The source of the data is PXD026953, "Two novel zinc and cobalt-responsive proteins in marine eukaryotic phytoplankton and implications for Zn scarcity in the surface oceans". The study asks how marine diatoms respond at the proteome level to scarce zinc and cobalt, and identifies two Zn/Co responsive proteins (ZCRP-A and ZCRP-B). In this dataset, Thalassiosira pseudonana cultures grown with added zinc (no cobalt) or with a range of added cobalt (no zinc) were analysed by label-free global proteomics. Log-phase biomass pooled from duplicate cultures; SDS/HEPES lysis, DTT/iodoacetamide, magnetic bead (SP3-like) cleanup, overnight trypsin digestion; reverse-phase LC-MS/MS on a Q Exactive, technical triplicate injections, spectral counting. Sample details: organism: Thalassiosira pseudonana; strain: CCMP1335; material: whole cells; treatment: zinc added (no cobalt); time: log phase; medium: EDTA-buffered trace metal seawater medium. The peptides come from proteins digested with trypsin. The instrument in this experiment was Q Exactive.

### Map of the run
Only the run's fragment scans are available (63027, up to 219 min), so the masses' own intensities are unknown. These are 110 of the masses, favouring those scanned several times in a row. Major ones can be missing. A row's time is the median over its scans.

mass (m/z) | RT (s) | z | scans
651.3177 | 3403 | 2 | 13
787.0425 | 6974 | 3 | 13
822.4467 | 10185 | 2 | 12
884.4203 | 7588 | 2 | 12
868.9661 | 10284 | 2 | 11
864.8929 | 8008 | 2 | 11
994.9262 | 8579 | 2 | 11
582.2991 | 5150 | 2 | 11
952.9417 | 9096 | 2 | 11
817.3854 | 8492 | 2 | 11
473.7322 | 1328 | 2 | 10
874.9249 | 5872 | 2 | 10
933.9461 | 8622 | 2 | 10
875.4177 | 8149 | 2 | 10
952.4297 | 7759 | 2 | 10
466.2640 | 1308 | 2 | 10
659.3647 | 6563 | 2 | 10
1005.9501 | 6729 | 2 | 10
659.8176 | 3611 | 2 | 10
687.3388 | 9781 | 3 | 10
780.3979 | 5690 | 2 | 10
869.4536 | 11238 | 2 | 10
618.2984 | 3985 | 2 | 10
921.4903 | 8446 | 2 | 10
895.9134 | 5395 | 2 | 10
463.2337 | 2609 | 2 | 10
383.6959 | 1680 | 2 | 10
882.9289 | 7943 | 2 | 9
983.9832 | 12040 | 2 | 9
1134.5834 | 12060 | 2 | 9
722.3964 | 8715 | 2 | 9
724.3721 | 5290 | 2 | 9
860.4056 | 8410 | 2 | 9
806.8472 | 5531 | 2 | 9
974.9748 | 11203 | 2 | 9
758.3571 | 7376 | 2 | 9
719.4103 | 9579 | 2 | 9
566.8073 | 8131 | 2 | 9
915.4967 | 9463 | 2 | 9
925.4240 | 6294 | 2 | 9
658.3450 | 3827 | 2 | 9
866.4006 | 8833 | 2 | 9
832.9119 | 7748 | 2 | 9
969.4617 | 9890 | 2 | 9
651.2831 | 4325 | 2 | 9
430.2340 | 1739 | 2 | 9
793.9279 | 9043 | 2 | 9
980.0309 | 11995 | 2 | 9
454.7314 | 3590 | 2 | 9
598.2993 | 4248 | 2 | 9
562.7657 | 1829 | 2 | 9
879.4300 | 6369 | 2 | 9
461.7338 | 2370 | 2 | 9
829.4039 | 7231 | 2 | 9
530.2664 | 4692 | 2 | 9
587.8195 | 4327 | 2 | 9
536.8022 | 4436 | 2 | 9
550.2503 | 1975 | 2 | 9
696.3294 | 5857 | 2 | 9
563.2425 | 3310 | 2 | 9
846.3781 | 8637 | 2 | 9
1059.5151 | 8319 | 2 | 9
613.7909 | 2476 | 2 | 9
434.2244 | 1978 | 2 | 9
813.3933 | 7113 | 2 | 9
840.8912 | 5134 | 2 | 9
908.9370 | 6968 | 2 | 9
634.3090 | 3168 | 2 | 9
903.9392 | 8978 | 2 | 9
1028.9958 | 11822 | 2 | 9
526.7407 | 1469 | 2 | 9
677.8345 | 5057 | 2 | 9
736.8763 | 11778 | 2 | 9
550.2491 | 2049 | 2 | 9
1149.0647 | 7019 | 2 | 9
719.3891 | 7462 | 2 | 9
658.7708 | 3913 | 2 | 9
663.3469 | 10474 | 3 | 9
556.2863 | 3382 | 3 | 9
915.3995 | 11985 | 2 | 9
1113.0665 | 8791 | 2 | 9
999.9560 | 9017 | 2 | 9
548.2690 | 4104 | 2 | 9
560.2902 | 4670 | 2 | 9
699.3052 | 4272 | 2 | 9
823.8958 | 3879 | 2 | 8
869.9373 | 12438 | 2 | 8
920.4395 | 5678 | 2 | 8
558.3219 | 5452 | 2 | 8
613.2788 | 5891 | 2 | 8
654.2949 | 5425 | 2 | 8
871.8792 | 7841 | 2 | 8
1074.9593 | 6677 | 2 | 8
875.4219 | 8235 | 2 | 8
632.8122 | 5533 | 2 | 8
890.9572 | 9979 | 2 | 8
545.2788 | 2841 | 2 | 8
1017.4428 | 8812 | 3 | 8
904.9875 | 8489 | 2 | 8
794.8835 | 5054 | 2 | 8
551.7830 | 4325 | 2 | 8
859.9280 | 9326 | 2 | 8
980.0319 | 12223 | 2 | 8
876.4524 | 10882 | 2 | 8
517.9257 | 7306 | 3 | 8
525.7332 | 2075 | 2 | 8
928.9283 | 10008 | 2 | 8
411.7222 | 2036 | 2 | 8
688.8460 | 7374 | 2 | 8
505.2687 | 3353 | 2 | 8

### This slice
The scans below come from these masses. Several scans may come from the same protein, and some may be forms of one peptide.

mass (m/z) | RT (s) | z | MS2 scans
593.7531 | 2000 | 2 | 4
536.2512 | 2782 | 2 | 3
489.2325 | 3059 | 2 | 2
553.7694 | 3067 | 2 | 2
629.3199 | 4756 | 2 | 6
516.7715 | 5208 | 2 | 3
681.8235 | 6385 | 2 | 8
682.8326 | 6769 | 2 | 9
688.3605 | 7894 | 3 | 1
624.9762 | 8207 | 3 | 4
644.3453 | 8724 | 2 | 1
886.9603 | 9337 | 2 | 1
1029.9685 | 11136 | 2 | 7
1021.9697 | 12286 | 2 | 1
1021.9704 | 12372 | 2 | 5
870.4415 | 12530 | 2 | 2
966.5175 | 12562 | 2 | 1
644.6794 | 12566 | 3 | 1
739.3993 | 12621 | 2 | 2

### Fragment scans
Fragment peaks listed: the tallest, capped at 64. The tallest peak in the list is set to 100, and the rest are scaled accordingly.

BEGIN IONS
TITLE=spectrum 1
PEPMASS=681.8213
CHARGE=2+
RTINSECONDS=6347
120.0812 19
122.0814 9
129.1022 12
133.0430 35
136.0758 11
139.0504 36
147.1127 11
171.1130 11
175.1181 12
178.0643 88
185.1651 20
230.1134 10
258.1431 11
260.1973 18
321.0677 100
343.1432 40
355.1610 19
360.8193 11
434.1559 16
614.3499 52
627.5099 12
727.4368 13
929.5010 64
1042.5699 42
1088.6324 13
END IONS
Peaks accounted for:
- y1-18, 129.1022
- a1, 133.0430
- y1, 147.1127
- y2, 260.1973
- b2, 321.0677
- int. PAAD, 355.1610
- b3, 434.1559
- y6, 614.3499
- y7, 727.4368
- y9, 929.5010
- y10, 1042.5699
Assignment: C(cam)C(cam)ISDLPAADLK - confident, 99%
From: Phosphoglycerate kinase (PGK3, B8LCH6, Thalassiosira pseudonana)

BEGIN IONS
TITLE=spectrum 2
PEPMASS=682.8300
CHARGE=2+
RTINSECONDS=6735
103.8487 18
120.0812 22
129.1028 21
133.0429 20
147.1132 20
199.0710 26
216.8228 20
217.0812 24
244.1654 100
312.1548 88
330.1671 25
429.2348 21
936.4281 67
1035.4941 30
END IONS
Peaks accounted for:
- Imm-F, 120.0812
- y1-18, 129.1028
- y1, 147.1132
- b2-18, 199.0710
- b2, 217.0812
- y2, 244.1654
- b3-18, 312.1548
- b3, 330.1671
- b4, 429.2348
- y8, 936.4281
- y9, 1035.4941
Assignment: DTLVVESFDDPK - fairly confident, 90%
From: PsbP C-terminal domain-containing protein (THAPSDRAFT_7906, B8C7V4, Thalassiosira pseudonana)

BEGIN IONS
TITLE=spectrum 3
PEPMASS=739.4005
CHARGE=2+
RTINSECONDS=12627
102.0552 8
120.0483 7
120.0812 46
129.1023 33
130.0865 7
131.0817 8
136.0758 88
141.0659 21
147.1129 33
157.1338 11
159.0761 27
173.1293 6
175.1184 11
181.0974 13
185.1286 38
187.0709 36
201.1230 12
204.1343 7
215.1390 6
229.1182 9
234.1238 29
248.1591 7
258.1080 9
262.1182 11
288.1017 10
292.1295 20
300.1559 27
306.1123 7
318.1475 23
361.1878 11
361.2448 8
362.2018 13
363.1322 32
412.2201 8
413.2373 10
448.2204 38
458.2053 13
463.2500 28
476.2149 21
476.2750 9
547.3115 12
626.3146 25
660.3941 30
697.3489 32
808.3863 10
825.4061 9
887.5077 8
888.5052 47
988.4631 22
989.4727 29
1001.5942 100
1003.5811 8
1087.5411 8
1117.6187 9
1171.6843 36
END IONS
Peaks accounted for:
- y1-18, 129.1023
- y1-17, 130.0865
- a2, 131.0817
- b2-18, 141.0659
- y1, 147.1129
- b2, 159.0761
- y2, 248.1591
- b3-18, 288.1017
- int. LAD, 300.1559
- b3, 306.1123
- int. M(ox)GI, 318.1475
- y3, 361.2448
- b4, 363.1322
- b5-64, 412.2201
- int. DILA, 413.2373
- a5, 448.2204
- b5-18, 458.2053
- b5, 476.2149
- y4, 476.2750
- y5, 547.3115
- y6, 660.3941
- y8, 888.5052
- y9, 1001.5942
- y11, 1171.6843
Assignment: GTM(ox)GIIDILADLTK via the M+1 peak - confident, 99%
From: Phosphoglycerate kinase (PGK3, B8LCH6, Thalassiosira pseudonana)

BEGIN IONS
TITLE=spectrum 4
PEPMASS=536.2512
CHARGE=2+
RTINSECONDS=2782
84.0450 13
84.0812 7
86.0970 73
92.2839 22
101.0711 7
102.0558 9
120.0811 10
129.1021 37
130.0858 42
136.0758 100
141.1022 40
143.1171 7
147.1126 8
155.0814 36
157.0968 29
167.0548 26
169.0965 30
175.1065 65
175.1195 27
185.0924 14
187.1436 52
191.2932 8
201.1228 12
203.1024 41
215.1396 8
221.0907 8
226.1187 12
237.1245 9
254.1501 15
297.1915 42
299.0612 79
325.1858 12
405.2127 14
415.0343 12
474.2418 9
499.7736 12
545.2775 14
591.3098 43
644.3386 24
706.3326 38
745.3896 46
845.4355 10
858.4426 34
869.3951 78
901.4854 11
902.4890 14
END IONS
Peaks accounted for:
- Imm-E-18, 84.0450
- Imm-E, 102.0558
- Imm-Y, 136.0758
- a2, 175.1065
- y1, 175.1195
- b2-18, 185.0924
- b2, 203.1024
- y3, 405.2127
- y5, 591.3098
- y6, 706.3326
- y7, 869.3951
Assignment: TTYDSVTER - confident, 99%
From: Uncharacterized protein (THAPSDRAFT_23818, B8C796, Thalassiosira pseudonana)

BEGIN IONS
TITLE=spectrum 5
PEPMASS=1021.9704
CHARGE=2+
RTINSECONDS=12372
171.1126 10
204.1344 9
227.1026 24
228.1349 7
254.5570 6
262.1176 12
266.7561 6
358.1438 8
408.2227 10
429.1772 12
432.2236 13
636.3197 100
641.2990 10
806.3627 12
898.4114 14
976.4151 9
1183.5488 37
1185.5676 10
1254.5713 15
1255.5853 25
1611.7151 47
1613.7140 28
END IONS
Peaks accounted for:
- b2, 171.1126
- y2, 204.1344
- int. PE, 227.1026
- int. FN, 262.1176
- int. PEM, 358.1438
- y4, 408.2227
- int. PEMA, 429.1772
- b4, 432.2236
- y6, 636.3197
- b6-17, 641.2990
- y15^2, 806.3627
- y8, 898.4114
- y11, 1183.5488
- y12, 1254.5713
- y15, 1611.7151
Assignment: VAFNPEMAGEVFDPMGFGK - fairly confident, 90%
From: Fucoxanthin chlorophyll a/c light-harvesting protein (Lhcr10, B8C2Y4, Thalassiosira pseudonana)

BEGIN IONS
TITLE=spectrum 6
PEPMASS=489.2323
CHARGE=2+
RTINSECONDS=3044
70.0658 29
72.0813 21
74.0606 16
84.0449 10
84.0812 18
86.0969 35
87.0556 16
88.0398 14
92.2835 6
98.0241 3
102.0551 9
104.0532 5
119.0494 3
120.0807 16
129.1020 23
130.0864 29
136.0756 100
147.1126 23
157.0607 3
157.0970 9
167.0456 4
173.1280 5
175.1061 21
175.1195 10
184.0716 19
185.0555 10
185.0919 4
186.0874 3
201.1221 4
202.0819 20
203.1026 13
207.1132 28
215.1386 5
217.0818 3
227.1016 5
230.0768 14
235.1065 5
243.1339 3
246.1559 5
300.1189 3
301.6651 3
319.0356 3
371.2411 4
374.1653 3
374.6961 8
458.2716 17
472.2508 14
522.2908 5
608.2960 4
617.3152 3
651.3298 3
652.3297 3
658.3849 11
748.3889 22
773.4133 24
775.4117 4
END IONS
Peaks accounted for:
- Imm-P, 70.0658
- Imm-V, 72.0813
- Imm-E-18, 84.0449
- Imm-K-17, 84.0812
- a1, 87.0556
- Imm-D, 88.0398
- Imm-E, 102.0551
- Imm-F, 120.0807
- y1-18, 129.1020
- y1-17, 130.0864
- y1, 147.1126
- a2, 202.0819
- b2, 230.0768
- y6^2, 374.6961
- y4, 522.2908
- y5, 651.3298
- y6, 748.3889
Assignment: NDPEFVEK - fairly confident, 95%
From: Phosphoglycerate kinase (PGK3, B8LCH6, Thalassiosira pseudonana)
Likely interfering peptide: TTDSISPVR (2+, m/z 488.26): y1 175.1195, b2 203.1026, y3 371.2411, y4 458.2716, y6 658.3849, y7 773.4133

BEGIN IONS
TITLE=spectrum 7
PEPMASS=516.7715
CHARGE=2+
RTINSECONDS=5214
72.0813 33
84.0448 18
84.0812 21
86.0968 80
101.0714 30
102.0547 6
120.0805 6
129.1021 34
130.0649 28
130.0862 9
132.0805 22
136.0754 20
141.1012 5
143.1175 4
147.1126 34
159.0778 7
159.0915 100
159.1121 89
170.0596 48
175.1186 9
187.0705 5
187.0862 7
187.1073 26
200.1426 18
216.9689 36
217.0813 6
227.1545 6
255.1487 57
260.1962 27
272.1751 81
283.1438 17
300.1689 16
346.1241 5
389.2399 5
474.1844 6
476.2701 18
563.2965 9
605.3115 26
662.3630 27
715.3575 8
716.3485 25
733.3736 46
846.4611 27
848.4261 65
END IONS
Peaks accounted for:
- Imm-E-18, 84.0448
- Imm-K-17, 84.0812
- Imm-L/I, 86.0968
- Imm-Q, 101.0714
- Imm-E, 102.0547
- y1-18, 129.1021
- y1-17, 130.0862
- y1, 147.1126
- Imm-W, 159.0915
- int. ES, 217.0813
- y2, 260.1962
- a2, 272.1751
- b2, 300.1689
- int. ESE, 346.1241
- y3, 389.2399
- int. QESE, 474.1844
- y4, 476.2701
- y5, 605.3115
- y6-18, 715.3575
- y6-17, 716.3485
- y6, 733.3736
- y7, 846.4611
Assignment: WLQESEIK - confident, 99%
From: Fucoxanthin chl a/c light-harvesting protein, lhcr type (Lhcr1, B8C8Q0, Thalassiosira pseudonana)

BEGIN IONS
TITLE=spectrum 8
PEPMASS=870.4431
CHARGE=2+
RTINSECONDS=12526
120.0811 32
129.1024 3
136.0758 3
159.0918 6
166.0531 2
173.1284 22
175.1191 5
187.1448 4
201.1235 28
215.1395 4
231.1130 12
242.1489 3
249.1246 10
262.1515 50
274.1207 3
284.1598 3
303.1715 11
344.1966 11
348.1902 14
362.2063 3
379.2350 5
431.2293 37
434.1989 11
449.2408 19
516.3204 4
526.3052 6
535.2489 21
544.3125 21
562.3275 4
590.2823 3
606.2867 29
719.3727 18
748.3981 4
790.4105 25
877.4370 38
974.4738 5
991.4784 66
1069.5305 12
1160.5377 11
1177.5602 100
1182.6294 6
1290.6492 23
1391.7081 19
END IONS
Peaks accounted for:
- Imm-F, 120.0811
- y1, 175.1191
- b2, 231.1130
- y2, 262.1515
- y10-17, 1160.5377
- y10, 1177.5602
- y11, 1290.6492
Assignment: MVFALTQNKESLDSR via the M+1 peak - tentative, 50%
From: Oxidoreductase FAD/NAD(P)-binding domain-containing protein (PDEL1432_LOCUS2462, A0A7S0UH21, Pseudo-nitzschia delicatissima), if the peptide is right

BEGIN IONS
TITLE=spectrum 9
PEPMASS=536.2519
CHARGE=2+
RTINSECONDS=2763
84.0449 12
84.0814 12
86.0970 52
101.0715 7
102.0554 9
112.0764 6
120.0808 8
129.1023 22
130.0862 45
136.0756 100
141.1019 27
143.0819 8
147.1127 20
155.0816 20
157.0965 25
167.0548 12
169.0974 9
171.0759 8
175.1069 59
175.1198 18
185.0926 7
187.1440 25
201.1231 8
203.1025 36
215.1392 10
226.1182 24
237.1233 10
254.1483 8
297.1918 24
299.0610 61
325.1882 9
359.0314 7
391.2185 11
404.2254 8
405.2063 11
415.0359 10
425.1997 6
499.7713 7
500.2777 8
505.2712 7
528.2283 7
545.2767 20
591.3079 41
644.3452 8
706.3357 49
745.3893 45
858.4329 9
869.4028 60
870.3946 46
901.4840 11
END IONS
Same precursor as scan 4 and at about the same time. The peaks in common include scan 4's b2, y1, y3, y5, y6 and y7.
Peaks accounted for:
- Imm-E-18, 84.0449
- Imm-E, 102.0554
- Imm-Y, 136.0756
- a2, 175.1069
- y1, 175.1198
- b2-18, 185.0926
- b2, 203.1025
- y3, 405.2063
- y5, 591.3079
- y6, 706.3357
- y7, 869.4028
Assignment: TTYDSVTER - confident, 99%
From: Uncharacterized protein (THAPSDRAFT_23818, B8C796, Thalassiosira pseudonana)

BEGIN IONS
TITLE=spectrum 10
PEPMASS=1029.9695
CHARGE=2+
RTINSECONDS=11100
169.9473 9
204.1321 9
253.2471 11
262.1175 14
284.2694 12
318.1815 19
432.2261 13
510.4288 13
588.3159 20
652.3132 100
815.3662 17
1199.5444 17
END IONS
Compared with scan 5, this peptide measures about 16.00 Da heavier. The peaks in common include that scan's b4 and y2. Shifted by that mass: scan 5's y6 to 652.3132, y11 to 1199.5444.
Peaks accounted for:
- y2, 204.1321
- int. FN, 262.1175
- b3, 318.1815
- b4, 432.2261
- y6-64, 588.3159
- y6, 652.3132
- y11, 1199.5444
Assignment: VAFNPEMAGEVFDPM(ox)GFGK - fairly confident, 90%
From: Fucoxanthin chlorophyll a/c light-harvesting protein (Lhcr10, B8C2Y4, Thalassiosira pseudonana)

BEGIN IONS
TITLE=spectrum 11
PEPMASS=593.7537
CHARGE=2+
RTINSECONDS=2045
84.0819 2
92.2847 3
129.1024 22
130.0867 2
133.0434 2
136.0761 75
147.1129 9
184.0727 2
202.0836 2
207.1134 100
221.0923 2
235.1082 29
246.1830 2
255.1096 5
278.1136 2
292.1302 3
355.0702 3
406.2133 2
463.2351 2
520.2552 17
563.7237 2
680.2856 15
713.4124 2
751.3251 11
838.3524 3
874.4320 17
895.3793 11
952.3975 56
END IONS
Peaks accounted for:
- Imm-K-17, 84.0819
- y1-18, 129.1024
- y1-17, 130.0867
- Imm-C(cam), 133.0434
- Imm-Y, 136.0761
- y1, 147.1129
- int. GGS-18, 184.0727
- int. GGS, 202.0836
- a2, 207.1134
- int. YG, 221.0923
- b2, 235.1082
- y2, 246.1830
- int. YGG, 278.1136
- b3, 292.1302
- y3, 406.2133
- y4, 463.2351
- y5, 520.2552
- y6, 680.2856
- y7, 751.3251
- y8, 838.3524
- y9, 895.3793
- y10, 952.3975
Assignment: AYGGSAC(cam)GGC(cam)VK - confident, 99%
From: RL34, ribosomal protein 34 60S large ribosomal subunit (RL34, B8BZT2, Thalassiosira pseudonana)

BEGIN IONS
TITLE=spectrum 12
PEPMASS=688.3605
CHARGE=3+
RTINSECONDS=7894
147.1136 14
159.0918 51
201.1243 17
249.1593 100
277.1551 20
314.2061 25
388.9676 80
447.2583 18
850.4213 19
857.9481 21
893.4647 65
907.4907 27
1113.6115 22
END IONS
Peaks accounted for:
- y1, 147.1136
- a2, 249.1593
- b2, 277.1551
- y5, 447.2583
- b17^2, 857.9481
- y19^2, 893.4647
Assignment: YLAGAIDNGEKPMAAIVGGSK via the M+1 peak - tentative, 60%
From: Phosphoglycerate kinase (PGK3, B8LCH6, Thalassiosira pseudonana), if the peptide is right

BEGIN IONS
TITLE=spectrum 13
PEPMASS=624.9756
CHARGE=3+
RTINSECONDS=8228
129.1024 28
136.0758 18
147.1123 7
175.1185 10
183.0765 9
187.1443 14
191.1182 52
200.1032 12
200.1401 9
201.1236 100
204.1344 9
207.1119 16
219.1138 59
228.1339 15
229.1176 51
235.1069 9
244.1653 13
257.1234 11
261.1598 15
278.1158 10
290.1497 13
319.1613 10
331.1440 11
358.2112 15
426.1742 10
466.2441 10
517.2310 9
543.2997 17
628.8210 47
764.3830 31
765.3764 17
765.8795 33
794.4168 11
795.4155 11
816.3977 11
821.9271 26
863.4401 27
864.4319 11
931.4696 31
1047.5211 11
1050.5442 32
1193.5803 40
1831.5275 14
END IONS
Peaks accounted for:
- y1-18, 129.1024
- Imm-Y, 136.0758
- y1, 147.1123
- a2, 191.1182
- y2, 204.1344
- b2, 219.1138
- b3, 290.1497
- y3, 319.1613
- int. IGC(cam), 331.1440
- y7, 764.3830
- y8, 863.4401
- y11, 1193.5803
Assignment: FAAYNIGC(cam)LVTTDKDGK - confident, 99%
From: CBS domain-containing protein (THAPSDRAFT_268840, B8C203, Thalassiosira pseudonana)

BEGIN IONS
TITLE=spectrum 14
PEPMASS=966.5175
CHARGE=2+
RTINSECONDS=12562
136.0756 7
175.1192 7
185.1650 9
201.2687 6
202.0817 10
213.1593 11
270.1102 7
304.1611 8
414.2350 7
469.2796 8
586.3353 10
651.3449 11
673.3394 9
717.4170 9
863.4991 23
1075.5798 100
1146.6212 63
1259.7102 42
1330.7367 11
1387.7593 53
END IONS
Peaks accounted for:
- Imm-Y, 136.0756
- y1, 175.1192
- a2, 185.1650
- int. SN, 202.0817
- b2, 213.1593
- y2, 304.1611
- b4, 414.2350
- y5, 651.3449
- b7, 673.3394
- y7, 863.4991
- y9, 1075.5798
- y10, 1146.6212
- y11, 1259.7102
- y12, 1330.7367
- y13, 1387.7593
Assignment: VISNMGALAPDLVAYLER - confident, 99%
From: Uncharacterized protein (THAPSDRAFT_24506, B8CAF5, Thalassiosira pseudonana)

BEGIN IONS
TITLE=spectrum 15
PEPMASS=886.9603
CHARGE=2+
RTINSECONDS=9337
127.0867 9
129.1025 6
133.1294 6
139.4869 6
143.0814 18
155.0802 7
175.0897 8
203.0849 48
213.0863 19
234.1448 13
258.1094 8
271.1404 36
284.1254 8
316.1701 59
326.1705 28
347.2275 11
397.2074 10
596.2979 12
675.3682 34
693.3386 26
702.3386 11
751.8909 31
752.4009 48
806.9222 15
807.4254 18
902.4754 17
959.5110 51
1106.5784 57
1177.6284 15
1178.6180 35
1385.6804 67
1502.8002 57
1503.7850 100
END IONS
Peaks accounted for:
- y1-18, 129.1025
- b2, 143.0814
- int. PD, 213.0863
- y2, 234.1448
- int. QE, 258.1094
- b3, 271.1404
- int. PDL, 326.1705
- y3, 347.2275
- int. PDLA, 397.2074
- b6, 596.2979
- y6, 675.3682
- y14^2, 751.8909
- y15-18^2, 806.9222
- y15-17^2, 807.4254
- y9, 959.5110
- y10, 1106.5784
- y11, 1177.6284
- y14, 1502.8002
Assignment: AAQPDLAFGQVAQEISK - confident, 99%
From: HMG box domain-containing protein (THAPSDRAFT_36592, B8LC25, Thalassiosira pseudonana)

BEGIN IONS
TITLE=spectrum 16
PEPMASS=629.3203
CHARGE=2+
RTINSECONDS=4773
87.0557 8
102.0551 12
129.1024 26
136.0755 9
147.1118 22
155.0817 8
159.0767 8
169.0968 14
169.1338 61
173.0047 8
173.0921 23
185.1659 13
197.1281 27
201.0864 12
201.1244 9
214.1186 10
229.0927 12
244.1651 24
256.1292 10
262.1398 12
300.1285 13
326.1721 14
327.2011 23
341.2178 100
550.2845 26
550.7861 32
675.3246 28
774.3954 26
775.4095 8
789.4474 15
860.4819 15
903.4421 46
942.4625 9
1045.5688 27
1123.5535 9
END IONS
Peaks accounted for:
- Imm-N, 87.0557
- Imm-E, 102.0551
- y1-18, 129.1024
- y1, 147.1118
- b2, 159.0767
- b3, 256.1292
- y2, 262.1398
- int. PVE, 326.1721
- y10^2, 550.2845
- y10^2 M+1, 550.7861
- y6, 675.3246
- y7, 774.3954
- y8, 903.4421
Assignment: TGPVEVADNIDK - confident, 99%
From: PsbP C-terminal domain-containing protein (THAPSDRAFT_7906, B8C7V4, Thalassiosira pseudonana)

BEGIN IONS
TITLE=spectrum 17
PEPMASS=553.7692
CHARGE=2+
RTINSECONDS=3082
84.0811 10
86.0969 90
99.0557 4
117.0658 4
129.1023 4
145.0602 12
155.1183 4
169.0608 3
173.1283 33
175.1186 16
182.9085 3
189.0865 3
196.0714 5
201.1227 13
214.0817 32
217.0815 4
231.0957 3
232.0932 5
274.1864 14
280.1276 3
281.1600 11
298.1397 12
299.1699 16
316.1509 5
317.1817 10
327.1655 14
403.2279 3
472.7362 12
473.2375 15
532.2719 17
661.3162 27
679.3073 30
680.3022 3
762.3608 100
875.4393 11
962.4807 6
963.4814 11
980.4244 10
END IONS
Peaks accounted for: -
Assignment: unknown

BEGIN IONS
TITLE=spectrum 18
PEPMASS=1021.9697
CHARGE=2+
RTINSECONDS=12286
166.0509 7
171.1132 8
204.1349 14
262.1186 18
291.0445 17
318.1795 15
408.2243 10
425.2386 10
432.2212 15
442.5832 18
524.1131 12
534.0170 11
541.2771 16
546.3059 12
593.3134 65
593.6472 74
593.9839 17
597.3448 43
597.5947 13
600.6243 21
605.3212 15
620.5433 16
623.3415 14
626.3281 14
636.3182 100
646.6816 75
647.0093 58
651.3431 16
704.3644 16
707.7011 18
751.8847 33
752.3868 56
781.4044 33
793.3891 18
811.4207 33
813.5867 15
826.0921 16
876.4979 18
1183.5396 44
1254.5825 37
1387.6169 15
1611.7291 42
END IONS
The same precursor as scan 5. Shared peaks include scan 5's b2, b4, y2, y4, y6, y11, y12 and y15.
Peaks accounted for:
- b2, 171.1132
- y2, 204.1349
- int. GFG, 262.1186
- b3, 318.1795
- y4, 408.2243
- b4, 432.2212
- y6, 636.3182
- y11, 1183.5396
- y12, 1254.5825
- y15, 1611.7291
Assignment: VAFNPEMAGEVFDPMGFGK - fairly confident, 90%
From: Fucoxanthin chlorophyll a/c light-harvesting protein (Lhcr10, B8C2Y4, Thalassiosira pseudonana)

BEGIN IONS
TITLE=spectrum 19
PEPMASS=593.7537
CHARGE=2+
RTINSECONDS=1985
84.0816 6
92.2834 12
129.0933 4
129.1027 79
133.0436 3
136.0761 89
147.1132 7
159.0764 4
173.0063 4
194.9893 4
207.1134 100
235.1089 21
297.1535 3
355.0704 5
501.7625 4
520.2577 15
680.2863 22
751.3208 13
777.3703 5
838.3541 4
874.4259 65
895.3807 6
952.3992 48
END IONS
Same precursor as scan 11. Shared peaks include scan 11's b2, y1, y5, y6, y7, y8, y9 and y10.
Peaks accounted for:
- Imm-K-17, 84.0816
- y1-18, 129.1027
- Imm-C(cam), 133.0436
- Imm-Y, 136.0761
- y1, 147.1132
- int. SA, 159.0764
- a2, 207.1134
- b2, 235.1089
- y5, 520.2577
- y6, 680.2863
- y7, 751.3208
- y8, 838.3541
- y9, 895.3807
- y10, 952.3992
Assignment: AYGGSAC(cam)GGC(cam)VK - confident, 99%
From: RL34, ribosomal protein 34 60S large ribosomal subunit (RL34, B8BZT2, Thalassiosira pseudonana)

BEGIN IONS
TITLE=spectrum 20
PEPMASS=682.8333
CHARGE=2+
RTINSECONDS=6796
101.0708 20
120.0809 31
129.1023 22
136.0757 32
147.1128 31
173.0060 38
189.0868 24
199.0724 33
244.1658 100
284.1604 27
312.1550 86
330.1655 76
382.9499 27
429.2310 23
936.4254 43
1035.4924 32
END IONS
The same precursor as scan 2. The peaks in common include that scan's b3, b4, y1, y2, y8 and y9.
Peaks accounted for:
- Imm-F, 120.0809
- y1-18, 129.1023
- y1, 147.1128
- a2, 189.0868
- b2-18, 199.0724
- y2, 244.1658
- b3-18, 312.1550
- b3, 330.1655
- b4, 429.2310
- y8, 936.4254
- y9, 1035.4924
Assignment: DTLVVESFDDPK - fairly confident, 90%
From: PsbP C-terminal domain-containing protein (THAPSDRAFT_7906, B8C7V4, Thalassiosira pseudonana)

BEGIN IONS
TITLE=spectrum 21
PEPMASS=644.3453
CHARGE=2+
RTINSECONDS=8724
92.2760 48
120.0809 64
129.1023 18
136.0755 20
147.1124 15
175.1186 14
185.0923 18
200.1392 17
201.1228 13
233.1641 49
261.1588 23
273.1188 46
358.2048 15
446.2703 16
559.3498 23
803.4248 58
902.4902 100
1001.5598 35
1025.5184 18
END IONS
Peaks accounted for:
- y1, 175.1186
- b3, 273.1188
- y4, 446.2703
- y5, 559.3498
- y7, 803.4248
- y8, 902.4902
Assignment: ASNIVEDLGTLR - confident, 99%
From: Coatomer subunit delta (COP5, B8BV63, Thalassiosira pseudonana)

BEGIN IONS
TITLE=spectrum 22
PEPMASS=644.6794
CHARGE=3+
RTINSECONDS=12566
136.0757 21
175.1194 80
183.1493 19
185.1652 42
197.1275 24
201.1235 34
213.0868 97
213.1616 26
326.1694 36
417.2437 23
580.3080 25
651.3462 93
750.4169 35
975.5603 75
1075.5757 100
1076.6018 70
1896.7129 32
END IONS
Same neutral mass as scan 14, in a different charge state and at about the same time. Shared peaks include scan 14's b2, y1, y5 and y9.
Peaks accounted for:
- Imm-Y, 136.0757
- y1, 175.1194
- a2, 185.1652
- int. IS, 201.1235
- int. PD, 213.0868
- b2, 213.1616
- int. PDL, 326.1694
- y3, 417.2437
- y4, 580.3080
- y5, 651.3462
- y6, 750.4169
- y9, 1075.5757
Assignment: VISNMGALAPDLVAYLER - fairly confident, 90%
From: Uncharacterized protein (THAPSDRAFT_24506, B8CAF5, Thalassiosira pseudonana)

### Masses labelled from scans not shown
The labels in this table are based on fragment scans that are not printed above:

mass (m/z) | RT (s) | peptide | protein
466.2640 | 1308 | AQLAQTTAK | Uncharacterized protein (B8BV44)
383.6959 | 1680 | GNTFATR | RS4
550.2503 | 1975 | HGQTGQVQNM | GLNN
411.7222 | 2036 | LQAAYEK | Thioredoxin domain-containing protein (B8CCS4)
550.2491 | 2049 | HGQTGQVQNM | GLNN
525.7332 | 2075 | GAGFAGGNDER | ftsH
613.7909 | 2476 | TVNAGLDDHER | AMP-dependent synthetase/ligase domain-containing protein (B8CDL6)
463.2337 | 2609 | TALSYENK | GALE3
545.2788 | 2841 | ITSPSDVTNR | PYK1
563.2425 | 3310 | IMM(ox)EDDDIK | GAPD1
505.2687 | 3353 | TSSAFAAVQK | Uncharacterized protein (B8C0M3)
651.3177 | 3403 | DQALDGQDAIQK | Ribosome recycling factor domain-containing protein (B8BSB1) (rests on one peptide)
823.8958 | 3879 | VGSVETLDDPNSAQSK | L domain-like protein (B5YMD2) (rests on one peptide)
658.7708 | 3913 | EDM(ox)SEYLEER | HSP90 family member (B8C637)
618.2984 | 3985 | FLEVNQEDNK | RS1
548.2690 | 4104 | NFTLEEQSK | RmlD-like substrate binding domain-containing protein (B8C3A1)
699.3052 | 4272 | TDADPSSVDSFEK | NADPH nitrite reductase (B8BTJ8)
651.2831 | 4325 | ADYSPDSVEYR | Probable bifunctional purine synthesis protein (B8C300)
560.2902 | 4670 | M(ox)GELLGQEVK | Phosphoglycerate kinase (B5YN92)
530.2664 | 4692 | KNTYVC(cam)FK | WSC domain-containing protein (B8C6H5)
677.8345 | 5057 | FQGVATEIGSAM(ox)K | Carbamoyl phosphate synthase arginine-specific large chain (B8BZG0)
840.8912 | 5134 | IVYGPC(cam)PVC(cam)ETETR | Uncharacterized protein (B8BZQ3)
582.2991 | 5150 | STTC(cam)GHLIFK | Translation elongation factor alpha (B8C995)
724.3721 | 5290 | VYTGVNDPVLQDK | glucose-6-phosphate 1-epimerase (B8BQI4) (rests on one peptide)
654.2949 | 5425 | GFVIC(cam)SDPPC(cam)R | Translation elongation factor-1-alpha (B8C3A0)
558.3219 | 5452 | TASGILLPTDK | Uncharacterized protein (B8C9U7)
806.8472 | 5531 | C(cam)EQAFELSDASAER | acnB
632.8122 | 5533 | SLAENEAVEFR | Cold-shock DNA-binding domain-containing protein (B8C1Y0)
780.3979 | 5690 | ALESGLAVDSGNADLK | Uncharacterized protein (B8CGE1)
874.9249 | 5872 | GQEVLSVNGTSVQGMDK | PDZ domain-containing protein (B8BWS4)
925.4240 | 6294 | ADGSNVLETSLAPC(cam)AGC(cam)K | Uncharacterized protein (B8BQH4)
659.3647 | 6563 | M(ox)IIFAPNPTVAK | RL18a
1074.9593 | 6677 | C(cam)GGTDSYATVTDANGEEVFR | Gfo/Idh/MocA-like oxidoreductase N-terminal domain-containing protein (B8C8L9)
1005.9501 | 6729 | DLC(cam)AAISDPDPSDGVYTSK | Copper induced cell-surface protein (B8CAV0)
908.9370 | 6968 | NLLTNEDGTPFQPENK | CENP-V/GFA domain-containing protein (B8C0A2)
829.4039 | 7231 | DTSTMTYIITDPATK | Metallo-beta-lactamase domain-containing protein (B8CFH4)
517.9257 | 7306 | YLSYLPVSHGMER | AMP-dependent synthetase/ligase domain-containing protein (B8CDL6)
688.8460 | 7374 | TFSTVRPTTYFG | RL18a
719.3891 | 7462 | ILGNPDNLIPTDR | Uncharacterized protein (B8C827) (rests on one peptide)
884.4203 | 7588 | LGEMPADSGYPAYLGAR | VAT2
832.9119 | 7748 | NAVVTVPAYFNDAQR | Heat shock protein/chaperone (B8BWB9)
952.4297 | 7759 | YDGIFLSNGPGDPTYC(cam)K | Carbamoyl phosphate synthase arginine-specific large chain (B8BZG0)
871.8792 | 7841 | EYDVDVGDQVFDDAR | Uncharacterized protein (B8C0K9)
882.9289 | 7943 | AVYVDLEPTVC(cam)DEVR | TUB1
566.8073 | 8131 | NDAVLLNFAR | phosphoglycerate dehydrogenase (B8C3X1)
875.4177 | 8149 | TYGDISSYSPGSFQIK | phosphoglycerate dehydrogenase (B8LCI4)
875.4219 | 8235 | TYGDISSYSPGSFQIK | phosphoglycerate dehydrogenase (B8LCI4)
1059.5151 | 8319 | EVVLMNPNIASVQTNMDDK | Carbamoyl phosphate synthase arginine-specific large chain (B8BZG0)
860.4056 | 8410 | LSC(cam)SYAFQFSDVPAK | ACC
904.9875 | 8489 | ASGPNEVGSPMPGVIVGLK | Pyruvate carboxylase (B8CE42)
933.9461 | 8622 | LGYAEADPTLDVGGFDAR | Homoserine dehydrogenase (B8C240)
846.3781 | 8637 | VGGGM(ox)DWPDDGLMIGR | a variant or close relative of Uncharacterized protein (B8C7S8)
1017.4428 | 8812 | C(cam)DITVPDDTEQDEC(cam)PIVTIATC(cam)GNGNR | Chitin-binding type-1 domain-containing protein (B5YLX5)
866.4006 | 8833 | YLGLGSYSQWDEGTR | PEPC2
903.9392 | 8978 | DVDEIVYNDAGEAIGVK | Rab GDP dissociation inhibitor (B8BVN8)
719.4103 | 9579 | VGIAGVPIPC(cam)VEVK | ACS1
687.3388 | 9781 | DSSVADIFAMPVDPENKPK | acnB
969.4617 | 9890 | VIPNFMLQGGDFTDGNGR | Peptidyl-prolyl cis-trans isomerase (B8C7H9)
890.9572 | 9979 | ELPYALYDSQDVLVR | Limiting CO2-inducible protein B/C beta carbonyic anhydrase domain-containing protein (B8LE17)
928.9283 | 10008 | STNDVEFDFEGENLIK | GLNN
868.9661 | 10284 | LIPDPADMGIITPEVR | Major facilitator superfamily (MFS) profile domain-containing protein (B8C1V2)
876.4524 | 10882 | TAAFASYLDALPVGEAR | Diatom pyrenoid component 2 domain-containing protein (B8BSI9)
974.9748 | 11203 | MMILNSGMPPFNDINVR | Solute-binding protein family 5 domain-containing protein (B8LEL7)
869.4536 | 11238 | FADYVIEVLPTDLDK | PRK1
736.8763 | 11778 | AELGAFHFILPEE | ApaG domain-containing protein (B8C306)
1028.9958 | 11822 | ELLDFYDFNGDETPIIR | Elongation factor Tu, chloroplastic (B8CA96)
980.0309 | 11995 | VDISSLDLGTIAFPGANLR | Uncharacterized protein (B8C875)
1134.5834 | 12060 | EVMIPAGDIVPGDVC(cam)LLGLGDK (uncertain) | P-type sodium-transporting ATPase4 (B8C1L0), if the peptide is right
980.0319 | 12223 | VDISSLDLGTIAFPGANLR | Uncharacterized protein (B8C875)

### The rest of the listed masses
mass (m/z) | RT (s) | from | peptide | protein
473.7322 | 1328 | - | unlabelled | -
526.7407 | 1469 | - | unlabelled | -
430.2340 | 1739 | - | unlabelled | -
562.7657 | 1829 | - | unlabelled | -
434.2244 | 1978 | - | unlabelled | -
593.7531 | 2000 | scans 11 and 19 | AYGGSAC(cam)GGC(cam)VK | RL34
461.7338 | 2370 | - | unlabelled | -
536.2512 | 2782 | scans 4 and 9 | TTYDSVTER | Uncharacterized protein (B8C796)
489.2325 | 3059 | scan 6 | NDPEFVEK | PGK3
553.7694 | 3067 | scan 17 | unlabelled | -
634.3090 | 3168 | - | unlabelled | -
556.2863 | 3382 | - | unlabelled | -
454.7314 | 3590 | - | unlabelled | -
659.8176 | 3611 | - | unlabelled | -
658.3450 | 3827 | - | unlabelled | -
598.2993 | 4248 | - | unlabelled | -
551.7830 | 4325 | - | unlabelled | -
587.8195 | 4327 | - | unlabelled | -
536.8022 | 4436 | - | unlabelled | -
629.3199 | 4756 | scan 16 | TGPVEVADNIDK | PsbP C-terminal domain-containing protein (B8C7V4)
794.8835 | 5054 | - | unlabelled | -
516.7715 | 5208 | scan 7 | WLQESEIK | Lhcr1
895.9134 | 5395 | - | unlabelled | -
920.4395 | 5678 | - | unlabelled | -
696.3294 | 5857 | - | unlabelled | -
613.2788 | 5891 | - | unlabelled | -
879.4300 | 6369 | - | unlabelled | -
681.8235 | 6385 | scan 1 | C(cam)C(cam)ISDLPAADLK | PGK3
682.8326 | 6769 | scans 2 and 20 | DTLVVESFDDPK | PsbP C-terminal domain-containing protein (B8C7V4)
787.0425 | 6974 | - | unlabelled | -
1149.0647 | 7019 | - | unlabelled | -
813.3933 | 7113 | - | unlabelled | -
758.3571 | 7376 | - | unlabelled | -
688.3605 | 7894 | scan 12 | YLAGAIDNGEKPMAAIVGGSK via the M+1 peak (uncertain) | PGK3, if the peptide is right
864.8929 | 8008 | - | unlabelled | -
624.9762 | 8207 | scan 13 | FAAYNIGC(cam)LVTTDKDGK | CBS domain-containing protein (B8C203)
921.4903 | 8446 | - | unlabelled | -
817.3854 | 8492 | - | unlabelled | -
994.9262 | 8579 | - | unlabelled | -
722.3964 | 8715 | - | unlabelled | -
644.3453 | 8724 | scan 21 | ASNIVEDLGTLR | COP5
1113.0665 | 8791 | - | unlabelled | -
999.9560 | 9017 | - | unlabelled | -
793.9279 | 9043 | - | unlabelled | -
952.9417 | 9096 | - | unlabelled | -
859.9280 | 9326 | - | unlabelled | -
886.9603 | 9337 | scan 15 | AAQPDLAFGQVAQEISK | HMG box domain-containing protein (B8LC25)
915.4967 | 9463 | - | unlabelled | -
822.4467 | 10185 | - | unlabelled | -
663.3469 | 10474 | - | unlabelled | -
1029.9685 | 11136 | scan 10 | VAFNPEMAGEVFDPM(ox)GFGK | Lhcr10
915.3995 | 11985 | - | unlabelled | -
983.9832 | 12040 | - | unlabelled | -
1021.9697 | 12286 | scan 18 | VAFNPEMAGEVFDPMGFGK | Lhcr10
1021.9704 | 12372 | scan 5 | VAFNPEMAGEVFDPMGFGK | Lhcr10
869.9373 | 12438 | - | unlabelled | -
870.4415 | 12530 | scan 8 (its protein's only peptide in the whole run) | MVFALTQNKESLDSR via the M+1 peak (uncertain) | Oxidoreductase FAD/NAD(P)-binding domain-containing protein (A0A7S0UH21), if the peptide is right (rests on one peptide)
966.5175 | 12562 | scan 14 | VISNMGALAPDLVAYLER | Uncharacterized protein (B8CAF5)
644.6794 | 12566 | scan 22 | VISNMGALAPDLVAYLER | Uncharacterized protein (B8CAF5)
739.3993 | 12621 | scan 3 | GTM(ox)GIIDILADLTK via the M+1 peak | PGK3

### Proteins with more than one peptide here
- Scans 1, 3 and 6: 3 peptides of Phosphoglycerate kinase (PGK3, B8LCH6, Thalassiosira pseudonana). These scans cover residues 5-16, 130-137 and 335-348 of its 406 residues. Scan 12 may belong here too.
- Scans 2, 16 and 20: 2 peptides of PsbP C-terminal domain-containing protein (THAPSDRAFT_7906, B8C7V4, Thalassiosira pseudonana). These scans cover residues 86-97 and 134-145 of its 205 residues.